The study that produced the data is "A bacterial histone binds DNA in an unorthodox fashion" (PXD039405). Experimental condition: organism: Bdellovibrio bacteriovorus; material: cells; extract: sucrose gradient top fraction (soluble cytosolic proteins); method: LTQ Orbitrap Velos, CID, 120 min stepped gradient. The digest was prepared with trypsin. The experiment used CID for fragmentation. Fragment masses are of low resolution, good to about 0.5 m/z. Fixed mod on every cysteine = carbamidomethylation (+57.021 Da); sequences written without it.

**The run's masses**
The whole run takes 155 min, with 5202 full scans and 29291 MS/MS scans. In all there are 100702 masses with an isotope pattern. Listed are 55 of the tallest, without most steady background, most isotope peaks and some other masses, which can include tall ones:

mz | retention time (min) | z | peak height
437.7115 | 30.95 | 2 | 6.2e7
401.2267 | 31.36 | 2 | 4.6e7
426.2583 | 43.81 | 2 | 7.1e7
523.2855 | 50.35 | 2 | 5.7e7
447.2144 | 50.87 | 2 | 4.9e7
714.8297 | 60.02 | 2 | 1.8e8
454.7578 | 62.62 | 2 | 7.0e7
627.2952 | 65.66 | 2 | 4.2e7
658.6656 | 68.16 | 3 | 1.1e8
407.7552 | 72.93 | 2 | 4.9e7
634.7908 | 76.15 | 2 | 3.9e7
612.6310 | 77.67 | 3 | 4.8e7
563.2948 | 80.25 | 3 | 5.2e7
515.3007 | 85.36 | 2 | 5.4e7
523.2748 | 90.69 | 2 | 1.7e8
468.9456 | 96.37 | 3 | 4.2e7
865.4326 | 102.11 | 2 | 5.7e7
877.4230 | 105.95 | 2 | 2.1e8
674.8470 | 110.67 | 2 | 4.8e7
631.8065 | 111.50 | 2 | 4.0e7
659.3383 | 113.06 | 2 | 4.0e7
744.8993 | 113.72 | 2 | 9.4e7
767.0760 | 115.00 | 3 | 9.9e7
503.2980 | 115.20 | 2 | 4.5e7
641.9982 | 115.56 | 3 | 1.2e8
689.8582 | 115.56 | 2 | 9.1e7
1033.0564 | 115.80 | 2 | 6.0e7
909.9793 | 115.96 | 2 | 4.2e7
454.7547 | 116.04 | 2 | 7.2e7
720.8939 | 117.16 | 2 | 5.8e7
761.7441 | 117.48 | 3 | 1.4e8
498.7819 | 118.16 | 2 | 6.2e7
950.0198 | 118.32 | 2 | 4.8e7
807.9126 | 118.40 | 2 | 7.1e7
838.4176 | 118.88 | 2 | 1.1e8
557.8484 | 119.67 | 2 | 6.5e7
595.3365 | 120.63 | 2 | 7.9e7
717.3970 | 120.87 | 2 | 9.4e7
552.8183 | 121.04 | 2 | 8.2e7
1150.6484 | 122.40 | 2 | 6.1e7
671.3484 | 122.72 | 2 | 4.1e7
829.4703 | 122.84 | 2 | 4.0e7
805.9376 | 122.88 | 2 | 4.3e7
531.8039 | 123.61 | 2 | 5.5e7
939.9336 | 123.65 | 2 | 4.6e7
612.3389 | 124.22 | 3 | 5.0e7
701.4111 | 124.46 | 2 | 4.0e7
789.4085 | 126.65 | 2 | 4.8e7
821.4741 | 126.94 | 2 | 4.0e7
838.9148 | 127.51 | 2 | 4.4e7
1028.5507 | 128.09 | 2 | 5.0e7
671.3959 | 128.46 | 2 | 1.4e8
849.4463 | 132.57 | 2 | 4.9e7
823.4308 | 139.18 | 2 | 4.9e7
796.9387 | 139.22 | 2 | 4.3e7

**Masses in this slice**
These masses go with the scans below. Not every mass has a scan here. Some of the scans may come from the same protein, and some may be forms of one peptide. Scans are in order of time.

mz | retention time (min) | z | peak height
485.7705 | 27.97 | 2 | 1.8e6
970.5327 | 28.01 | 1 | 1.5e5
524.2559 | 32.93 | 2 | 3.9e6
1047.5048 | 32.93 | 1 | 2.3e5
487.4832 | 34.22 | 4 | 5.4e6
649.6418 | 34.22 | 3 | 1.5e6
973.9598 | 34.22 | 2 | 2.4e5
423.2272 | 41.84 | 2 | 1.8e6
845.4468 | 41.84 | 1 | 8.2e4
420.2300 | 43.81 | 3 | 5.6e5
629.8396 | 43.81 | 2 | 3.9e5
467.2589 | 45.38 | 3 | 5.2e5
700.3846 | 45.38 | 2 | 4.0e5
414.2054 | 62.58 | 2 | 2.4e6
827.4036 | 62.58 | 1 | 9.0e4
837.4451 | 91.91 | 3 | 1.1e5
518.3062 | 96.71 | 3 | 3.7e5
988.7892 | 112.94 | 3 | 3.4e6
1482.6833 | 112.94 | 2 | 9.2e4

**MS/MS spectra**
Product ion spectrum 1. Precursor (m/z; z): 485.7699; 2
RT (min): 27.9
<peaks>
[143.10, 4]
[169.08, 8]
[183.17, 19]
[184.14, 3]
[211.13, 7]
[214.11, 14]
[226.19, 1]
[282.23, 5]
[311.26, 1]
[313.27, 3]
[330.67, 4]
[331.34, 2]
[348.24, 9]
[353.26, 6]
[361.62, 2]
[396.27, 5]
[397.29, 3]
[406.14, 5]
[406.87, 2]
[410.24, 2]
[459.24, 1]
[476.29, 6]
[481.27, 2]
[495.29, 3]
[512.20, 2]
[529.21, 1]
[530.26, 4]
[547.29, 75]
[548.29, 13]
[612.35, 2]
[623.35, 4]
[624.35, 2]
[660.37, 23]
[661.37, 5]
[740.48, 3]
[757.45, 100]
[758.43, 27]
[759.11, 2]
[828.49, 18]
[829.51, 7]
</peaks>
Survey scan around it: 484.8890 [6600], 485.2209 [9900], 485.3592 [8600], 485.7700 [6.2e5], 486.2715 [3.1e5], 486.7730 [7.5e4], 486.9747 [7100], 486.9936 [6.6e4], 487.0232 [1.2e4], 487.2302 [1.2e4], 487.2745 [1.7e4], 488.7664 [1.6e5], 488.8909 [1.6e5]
Leading candidate: AAAPIAQSNK (confidence 0.99)
What each peak is: 348.24 -> y3, 476.29 -> y4, 547.29 -> y5, 660.37 -> y6, 330.67 -> y6(2+), 757.45 -> y7, 828.49 -> y8, 143.10 -> b2, 214.11 -> b3, 495.29 -> b6, 623.35 -> b7, 530.26 -> y5-NH3, 740.48 -> y7-NH3, 396.27 -> a5, 548.29 -> y5 M+1, 624.35 -> b7 M+1, 661.37 -> y6 M+1, 758.43 -> y7 M+1, 829.51 -> y8 M+1

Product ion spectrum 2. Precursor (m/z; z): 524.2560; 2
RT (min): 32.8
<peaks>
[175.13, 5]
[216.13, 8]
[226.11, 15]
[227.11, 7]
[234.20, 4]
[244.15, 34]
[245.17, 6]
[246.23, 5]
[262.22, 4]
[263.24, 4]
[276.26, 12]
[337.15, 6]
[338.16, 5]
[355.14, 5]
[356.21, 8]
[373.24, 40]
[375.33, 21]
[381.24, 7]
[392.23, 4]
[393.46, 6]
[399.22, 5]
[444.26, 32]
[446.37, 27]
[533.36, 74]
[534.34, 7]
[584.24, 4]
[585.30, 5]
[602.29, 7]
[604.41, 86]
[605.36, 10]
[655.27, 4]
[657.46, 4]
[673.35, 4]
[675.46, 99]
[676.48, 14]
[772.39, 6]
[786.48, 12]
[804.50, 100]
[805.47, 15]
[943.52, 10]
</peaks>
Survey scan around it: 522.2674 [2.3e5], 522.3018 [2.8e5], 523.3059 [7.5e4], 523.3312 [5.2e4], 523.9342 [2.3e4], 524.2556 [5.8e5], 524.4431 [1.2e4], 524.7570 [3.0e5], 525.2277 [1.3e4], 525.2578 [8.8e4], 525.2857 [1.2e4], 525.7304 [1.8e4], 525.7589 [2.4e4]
Leading candidate: NEEAASAVTR (confidence 0.99)
What each peak is: 175.13 -> y1, 276.26 -> y2, 375.33 -> y3, 446.37 -> y4, 533.36 -> y5, 604.41 -> y6, 675.46 -> y7, 804.50 -> y8, 244.15 -> b2, 373.24 -> b3, 444.26 -> b4, 602.29 -> b6, 673.35 -> b7, 772.39 -> b8, 657.46 -> y7-H2O, 786.48 -> y8-H2O, 226.11 -> b2-H2O, 355.14 -> b3-H2O, 356.21 -> b3-NH3, 584.24 -> b6-H2O, 585.30 -> b6-NH3, 655.27 -> b7-H2O, 216.13 -> a2, 534.34 -> y5 M+1, 605.36 -> y6 M+1, 676.48 -> y7 M+1, 805.47 -> y8 M+1

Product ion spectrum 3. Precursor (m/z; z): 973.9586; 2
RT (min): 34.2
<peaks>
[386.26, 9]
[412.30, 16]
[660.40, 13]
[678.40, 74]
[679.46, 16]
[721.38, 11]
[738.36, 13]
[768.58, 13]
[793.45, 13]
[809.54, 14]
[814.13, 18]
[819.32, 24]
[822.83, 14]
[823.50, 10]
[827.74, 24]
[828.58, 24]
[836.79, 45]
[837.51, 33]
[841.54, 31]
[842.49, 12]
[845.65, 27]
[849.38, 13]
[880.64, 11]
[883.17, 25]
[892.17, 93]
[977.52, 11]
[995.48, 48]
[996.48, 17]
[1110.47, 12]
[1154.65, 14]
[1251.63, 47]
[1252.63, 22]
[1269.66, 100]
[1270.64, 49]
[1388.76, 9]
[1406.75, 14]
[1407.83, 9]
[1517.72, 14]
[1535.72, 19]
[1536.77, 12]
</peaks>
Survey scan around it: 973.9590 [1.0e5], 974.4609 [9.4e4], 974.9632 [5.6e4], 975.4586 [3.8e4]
Leading candidate: ERLTTHVDAMDHEHQK (confidence 0.99)
What each peak is: 412.30 -> y3, 678.40 -> y5, 793.45 -> y6, 995.48 -> y8, 1110.47 -> y9, 738.36 -> b6, 837.51 -> b7, 1154.65 -> b10, 1269.66 -> b11, 1406.75 -> b12, 1535.72 -> b13, 768.58 -> b13(2+), 836.79 -> b14(2+), 660.40 -> y5-H2O, 977.52 -> y8-H2O, 721.38 -> b6-NH3, 1251.63 -> b11-H2O, 1388.76 -> b12-H2O, 1517.72 -> b13-H2O, 809.54 -> a7, 679.46 -> y5 M+1, 996.48 -> y8 M+1, 1270.64 -> b11 M+1, 1407.83 -> b12 M+1, 1536.77 -> b13 M+1

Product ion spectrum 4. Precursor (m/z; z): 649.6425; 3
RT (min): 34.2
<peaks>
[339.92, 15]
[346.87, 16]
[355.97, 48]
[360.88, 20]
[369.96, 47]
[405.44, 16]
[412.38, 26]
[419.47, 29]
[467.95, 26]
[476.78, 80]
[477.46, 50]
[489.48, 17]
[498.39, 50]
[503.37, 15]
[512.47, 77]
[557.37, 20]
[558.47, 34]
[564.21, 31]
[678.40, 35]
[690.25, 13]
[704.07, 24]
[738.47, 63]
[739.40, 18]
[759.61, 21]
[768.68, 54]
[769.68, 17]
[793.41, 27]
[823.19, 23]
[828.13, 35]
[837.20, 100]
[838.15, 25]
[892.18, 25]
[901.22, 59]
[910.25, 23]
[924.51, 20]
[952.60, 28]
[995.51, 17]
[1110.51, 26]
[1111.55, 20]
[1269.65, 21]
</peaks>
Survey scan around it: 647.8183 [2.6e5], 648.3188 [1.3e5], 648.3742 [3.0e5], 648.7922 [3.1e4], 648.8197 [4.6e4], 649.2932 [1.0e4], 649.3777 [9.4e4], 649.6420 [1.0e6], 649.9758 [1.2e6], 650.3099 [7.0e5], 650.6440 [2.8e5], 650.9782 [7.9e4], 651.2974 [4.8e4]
The same neutral mass as scan 3, in a different charge state and at about the same time. Recurring here: scan 3's b11, b13(2+), b14(2+), y3, y5, y6, y8 and y9.
Leading candidate: ERLTTHVDAMDHEHQK (confidence 0.99)
What each peak is: 412.38 -> y3, 678.40 -> y5, 339.92 -> y5(2+), 793.41 -> y6, 924.51 -> y7, 995.51 -> y8, 498.39 -> y8(2+), 1110.51 -> y9, 738.47 -> b6, 369.96 -> b6(2+), 419.47 -> b7(2+), 952.60 -> b8, 476.78 -> b8(2+), 512.47 -> b9(2+), 1269.65 -> b11, 704.07 -> b12(2+), 768.68 -> b13(2+), 837.20 -> b14(2+), 558.47 -> b14(3+), 901.22 -> b15(2+), 489.48 -> y8-H2O(2+), 467.95 -> b8-H2O(2+), 503.37 -> b9-H2O(2+), 759.61 -> b13-H2O(2+), 828.13 -> b14-H2O(2+), 892.18 -> b15-H2O(2+), 739.40 -> b6 M+1, 1111.55 -> y9 M+1

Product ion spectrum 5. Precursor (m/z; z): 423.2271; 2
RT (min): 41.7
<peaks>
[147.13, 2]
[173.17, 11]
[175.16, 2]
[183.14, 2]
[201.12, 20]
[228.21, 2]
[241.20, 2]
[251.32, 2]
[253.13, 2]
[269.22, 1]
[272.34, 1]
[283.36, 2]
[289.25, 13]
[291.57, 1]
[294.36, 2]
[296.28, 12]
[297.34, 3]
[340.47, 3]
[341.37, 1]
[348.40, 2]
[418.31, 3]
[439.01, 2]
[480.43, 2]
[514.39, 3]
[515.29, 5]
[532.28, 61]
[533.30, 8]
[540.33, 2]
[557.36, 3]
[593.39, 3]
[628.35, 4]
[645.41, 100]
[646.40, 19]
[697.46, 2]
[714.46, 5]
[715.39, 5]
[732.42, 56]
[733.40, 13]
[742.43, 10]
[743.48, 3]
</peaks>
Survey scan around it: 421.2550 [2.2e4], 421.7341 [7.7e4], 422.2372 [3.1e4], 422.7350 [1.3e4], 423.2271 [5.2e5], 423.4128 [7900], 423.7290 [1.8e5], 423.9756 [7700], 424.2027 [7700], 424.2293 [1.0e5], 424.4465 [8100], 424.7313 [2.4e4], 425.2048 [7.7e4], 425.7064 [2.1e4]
Leading candidate: ISLNENR (confidence 0.99)
What each peak is: 175.16 -> y1, 289.25 -> y2, 418.31 -> y3, 532.28 -> y4, 645.41 -> y5, 732.42 -> y6, 201.12 -> b2, 557.36 -> b5, 514.39 -> y4-H2O, 515.29 -> y4-NH3, 628.35 -> y5-NH3, 714.46 -> y6-H2O, 183.14 -> b2-H2O, 296.28 -> b3-H2O, 540.33 -> b5-NH3, 173.17 -> a2, 533.30 -> y4 M+1, 646.40 -> y5 M+1, 733.40 -> y6 M+1

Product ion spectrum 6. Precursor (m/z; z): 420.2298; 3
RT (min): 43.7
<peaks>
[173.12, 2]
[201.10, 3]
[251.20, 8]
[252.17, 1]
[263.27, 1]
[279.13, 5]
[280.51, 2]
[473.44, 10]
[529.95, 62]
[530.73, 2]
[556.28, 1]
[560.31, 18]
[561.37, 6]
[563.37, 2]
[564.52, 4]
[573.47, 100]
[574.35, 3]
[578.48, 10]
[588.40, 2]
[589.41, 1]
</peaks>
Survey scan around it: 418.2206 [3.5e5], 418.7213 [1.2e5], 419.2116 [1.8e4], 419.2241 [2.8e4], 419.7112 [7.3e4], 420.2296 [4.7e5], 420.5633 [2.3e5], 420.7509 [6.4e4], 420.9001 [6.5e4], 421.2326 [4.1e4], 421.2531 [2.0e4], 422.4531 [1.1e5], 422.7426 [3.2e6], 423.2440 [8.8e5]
Leading candidate: ISLNENRDAVK (confidence 0.90)
What each peak is: 588.40 -> y5, 473.44 -> y8(2+), 529.95 -> y9(2+), 573.47 -> y10(2+), 201.10 -> b2, 279.13 -> b5(2+), 564.52 -> y10-H2O(2+)

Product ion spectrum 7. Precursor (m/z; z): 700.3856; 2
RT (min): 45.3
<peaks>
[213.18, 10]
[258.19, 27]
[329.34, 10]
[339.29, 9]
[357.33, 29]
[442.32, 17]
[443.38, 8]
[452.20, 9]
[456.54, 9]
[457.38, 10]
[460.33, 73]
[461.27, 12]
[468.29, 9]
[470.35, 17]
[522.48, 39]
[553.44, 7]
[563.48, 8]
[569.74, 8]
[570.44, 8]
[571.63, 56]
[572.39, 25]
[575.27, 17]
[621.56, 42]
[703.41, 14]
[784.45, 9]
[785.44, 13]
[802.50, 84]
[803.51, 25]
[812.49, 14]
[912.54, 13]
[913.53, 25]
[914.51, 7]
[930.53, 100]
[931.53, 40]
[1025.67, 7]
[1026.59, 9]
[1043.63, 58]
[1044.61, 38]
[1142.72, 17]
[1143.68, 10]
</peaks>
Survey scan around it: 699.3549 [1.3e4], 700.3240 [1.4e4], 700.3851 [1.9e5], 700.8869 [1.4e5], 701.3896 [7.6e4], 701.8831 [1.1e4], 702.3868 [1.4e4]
Leading candidate: SAVVIQVDGNNRK (confidence 0.99)
What each peak is: 703.41 -> y6, 802.50 -> y7, 930.53 -> y8, 1043.63 -> y9, 522.48 -> y9(2+), 1142.72 -> y10, 571.63 -> y10(2+), 621.56 -> y11(2+), 258.19 -> b3, 357.33 -> b4, 470.35 -> b5, 812.49 -> b8, 784.45 -> y7-H2O, 785.44 -> y7-NH3, 912.54 -> y8-H2O, 913.53 -> y8-NH3, 1025.67 -> y9-H2O, 1026.59 -> y9-NH3, 339.29 -> b4-H2O, 452.20 -> b5-H2O, 329.34 -> a4, 442.32 -> a5, 803.51 -> y7 M+1, 914.51 -> y8-NH3 M+1, 931.53 -> y8 M+1, 1044.61 -> y9 M+1, 1143.68 -> y10 M+1

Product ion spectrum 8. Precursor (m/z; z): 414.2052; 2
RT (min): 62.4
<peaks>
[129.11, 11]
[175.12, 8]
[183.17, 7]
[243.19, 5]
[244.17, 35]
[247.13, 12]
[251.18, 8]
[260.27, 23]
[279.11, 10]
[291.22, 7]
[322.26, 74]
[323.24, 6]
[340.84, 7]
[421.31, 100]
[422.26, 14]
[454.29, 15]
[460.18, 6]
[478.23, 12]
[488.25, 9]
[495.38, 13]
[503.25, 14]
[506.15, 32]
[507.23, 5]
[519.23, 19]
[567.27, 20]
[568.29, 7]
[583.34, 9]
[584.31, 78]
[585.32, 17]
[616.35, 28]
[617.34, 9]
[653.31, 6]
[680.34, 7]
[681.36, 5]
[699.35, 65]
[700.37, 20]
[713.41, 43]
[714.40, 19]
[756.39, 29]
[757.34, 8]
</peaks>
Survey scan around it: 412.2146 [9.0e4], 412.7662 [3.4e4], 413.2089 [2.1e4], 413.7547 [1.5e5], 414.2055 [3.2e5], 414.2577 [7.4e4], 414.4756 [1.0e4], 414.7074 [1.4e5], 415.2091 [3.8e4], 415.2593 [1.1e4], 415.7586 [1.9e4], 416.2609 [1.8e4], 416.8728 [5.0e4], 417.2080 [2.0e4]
Leading candidate: AGDYVFR (confidence 0.99)
What each peak is: 175.12 -> y1, 322.26 -> y2, 421.31 -> y3, 584.31 -> y4, 699.35 -> y5, 756.39 -> y6, 129.11 -> b2, 244.17 -> b3, 506.15 -> b5, 653.31 -> b6, 567.27 -> y4-NH3, 488.25 -> b5-H2O, 478.23 -> a5, 422.26 -> y3 M+1, 507.23 -> b5 M+1, 568.29 -> y4-NH3 M+1, 585.32 -> y4 M+1, 700.37 -> y5 M+1, 757.34 -> y6 M+1

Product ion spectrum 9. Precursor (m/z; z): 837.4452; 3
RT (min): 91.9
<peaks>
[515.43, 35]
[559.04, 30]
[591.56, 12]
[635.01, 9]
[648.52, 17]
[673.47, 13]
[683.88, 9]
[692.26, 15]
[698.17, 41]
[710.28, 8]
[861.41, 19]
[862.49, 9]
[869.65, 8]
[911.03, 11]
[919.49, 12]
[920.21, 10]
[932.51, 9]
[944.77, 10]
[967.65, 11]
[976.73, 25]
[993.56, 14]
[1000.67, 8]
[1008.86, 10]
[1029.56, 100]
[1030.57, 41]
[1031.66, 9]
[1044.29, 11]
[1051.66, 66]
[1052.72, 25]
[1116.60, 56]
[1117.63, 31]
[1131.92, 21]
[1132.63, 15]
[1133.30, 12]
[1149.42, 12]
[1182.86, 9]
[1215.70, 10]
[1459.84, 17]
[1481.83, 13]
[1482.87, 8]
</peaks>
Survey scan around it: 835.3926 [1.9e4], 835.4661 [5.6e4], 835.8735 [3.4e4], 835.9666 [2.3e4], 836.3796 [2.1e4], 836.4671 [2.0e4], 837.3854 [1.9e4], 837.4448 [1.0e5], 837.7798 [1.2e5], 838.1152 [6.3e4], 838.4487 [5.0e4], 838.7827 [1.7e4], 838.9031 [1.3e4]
Leading candidate: AAAPIAQSNKVPFVSPASTNPDVTK (confidence 0.99)
What each peak is: 673.47 -> y6, 861.41 -> y8, 932.51 -> y9, 1029.56 -> y10, 515.43 -> y10(2+), 1116.60 -> y11, 559.04 -> y11(2+), 1215.70 -> y12, 1459.84 -> y14, 944.77 -> y18(2+), 1008.86 -> y19(2+), 1044.29 -> y20(2+), 1149.42 -> y22(2+), 710.28 -> b8, 1051.66 -> b11, 648.52 -> b13(2+), 698.17 -> b14(2+), 1481.83 -> b15, 919.49 -> b19(2+), 976.73 -> b20(2+), 1182.86 -> b24(2+), 967.65 -> b20-H2O(2+), 862.49 -> y8 M+1, 1030.57 -> y10 M+1, 1052.72 -> b11 M+1, 1117.63 -> y11 M+1, 1482.87 -> b15 M+1

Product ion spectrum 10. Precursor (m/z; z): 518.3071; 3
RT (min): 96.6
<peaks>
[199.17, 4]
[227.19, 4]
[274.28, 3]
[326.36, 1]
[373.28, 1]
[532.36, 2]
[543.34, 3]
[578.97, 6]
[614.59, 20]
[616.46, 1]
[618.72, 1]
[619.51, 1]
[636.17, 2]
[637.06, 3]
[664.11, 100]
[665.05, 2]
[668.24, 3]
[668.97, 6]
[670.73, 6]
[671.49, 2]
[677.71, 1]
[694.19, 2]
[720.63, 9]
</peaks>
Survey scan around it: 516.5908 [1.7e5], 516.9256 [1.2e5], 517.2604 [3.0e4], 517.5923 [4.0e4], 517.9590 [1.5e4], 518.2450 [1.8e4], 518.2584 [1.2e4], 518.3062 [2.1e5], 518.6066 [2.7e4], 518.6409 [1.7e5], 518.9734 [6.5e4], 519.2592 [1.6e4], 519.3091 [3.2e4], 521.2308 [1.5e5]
Leading candidate: ILVAAIERAPDLSGK (confidence 0.90)
What each peak is: 543.34 -> y10(2+), 578.97 -> y11(2+), 614.59 -> y12(2+), 664.11 -> y13(2+), 720.63 -> y14(2+), 227.19 -> b2, 274.28 -> y3-NH3

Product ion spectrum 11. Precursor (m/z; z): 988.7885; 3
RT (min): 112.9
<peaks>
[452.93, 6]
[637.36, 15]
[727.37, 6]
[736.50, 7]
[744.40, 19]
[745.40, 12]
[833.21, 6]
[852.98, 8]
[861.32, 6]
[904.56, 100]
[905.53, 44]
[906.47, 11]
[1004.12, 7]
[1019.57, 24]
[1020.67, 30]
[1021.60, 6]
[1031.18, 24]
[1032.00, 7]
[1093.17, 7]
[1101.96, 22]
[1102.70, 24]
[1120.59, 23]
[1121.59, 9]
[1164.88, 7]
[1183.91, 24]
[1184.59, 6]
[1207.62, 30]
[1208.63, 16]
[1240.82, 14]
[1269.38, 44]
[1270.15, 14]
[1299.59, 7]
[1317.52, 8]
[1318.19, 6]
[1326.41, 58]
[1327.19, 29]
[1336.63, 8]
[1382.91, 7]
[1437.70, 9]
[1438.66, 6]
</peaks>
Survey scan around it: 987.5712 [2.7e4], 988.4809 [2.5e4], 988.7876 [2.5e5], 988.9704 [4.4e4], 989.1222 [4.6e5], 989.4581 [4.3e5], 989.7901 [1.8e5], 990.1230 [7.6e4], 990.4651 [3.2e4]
Leading candidate: EAINGNYYSNHYTTESTDPAVTEFIK (confidence 0.99)
What each peak is: 637.36 -> y5, 736.50 -> y6, 904.56 -> y8, 452.93 -> y8(2+), 1019.57 -> y9, 1120.59 -> y10, 1207.62 -> y11, 1336.63 -> y12, 1437.70 -> y13, 1020.67 -> y18(2+), 1101.96 -> y19(2+), 1183.91 -> y20(2+), 1240.82 -> y21(2+), 1269.38 -> y22(2+), 1326.41 -> y23(2+), 1382.91 -> y24(2+), 1031.18 -> b18(2+), 1093.17 -> y19-H2O(2+), 744.40 -> b7-H2O, 745.40 -> b7-H2O M+1, 905.53 -> y8 M+1, 1121.59 -> y10 M+1, 1208.63 -> y11 M+1, 1438.66 -> y13 M+1

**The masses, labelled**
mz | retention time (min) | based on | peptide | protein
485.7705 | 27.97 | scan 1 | AAAPIAQSNK | Branched-chain amino acid ABC transporter, amino acid-binding protein (Q6MHZ9)
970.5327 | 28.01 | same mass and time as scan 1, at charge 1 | AAAPIAQSNK | Branched-chain amino acid ABC transporter, amino acid-binding protein (Q6MHZ9)
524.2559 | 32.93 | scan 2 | NEEAASAVTR | Branched-chain amino acid ABC transporter, amino acid-binding protein (Q6MHZ9)
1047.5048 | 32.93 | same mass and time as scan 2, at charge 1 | NEEAASAVTR | Branched-chain amino acid ABC transporter, amino acid-binding protein (Q6MHZ9)
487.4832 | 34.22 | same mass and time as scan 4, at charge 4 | ERLTTHVDAMDHEHQK | Hemerythrin-like domain-containing protein (Q6MHK9)
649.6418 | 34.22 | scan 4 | ERLTTHVDAMDHEHQK | Hemerythrin-like domain-containing protein (Q6MHK9)
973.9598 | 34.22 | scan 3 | ERLTTHVDAMDHEHQK | Hemerythrin-like domain-containing protein (Q6MHK9)
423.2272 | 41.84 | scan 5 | ISLNENR | Branched-chain amino acid ABC transporter, amino acid-binding protein (Q6MHZ9)
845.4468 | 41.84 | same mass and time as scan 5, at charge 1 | ISLNENR | Branched-chain amino acid ABC transporter, amino acid-binding protein (Q6MHZ9)
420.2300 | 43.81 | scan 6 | ISLNENRDAVK | Branched-chain amino acid ABC transporter, amino acid-binding protein (Q6MHZ9)
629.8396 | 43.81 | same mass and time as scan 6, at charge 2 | ISLNENRDAVK | Branched-chain amino acid ABC transporter, amino acid-binding protein (Q6MHZ9)
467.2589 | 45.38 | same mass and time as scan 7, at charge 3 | SAVVIQVDGNNRK | Branched-chain amino acid ABC transporter, amino acid-binding protein (Q6MHZ9)
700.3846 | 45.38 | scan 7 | SAVVIQVDGNNRK | Branched-chain amino acid ABC transporter, amino acid-binding protein (Q6MHZ9)
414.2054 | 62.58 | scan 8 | AGDYVFR | Branched-chain amino acid ABC transporter, amino acid-binding protein (Q6MHZ9)
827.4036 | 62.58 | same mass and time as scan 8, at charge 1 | AGDYVFR | Branched-chain amino acid ABC transporter, amino acid-binding protein (Q6MHZ9)
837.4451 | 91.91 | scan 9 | AAAPIAQSNKVPFVSPASTNPDVTK | Branched-chain amino acid ABC transporter, amino acid-binding protein (Q6MHZ9)
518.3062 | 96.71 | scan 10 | ILVAAIERAPDLSGK | Branched-chain amino acid ABC transporter, amino acid-binding protein (Q6MHZ9)
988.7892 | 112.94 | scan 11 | EAINGNYYSNHYTTESTDPAVTEFIK | Branched-chain amino acid ABC transporter, amino acid-binding protein (Q6MHZ9)
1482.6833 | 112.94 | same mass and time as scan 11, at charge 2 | EAINGNYYSNHYTTESTDPAVTEFIK | Branched-chain amino acid ABC transporter, amino acid-binding protein (Q6MHZ9)

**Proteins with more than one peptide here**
- Scans 1, 2, 5, 6, 7, 8, 9, 10 and 11: 9 peptides of Branched-chain amino acid ABC transporter, amino acid-binding protein (Bd3385, Q6MHZ9). These scans cover residues 77-86, 107-138, 262-287, 310-324 and 343-366 of its 373 residues.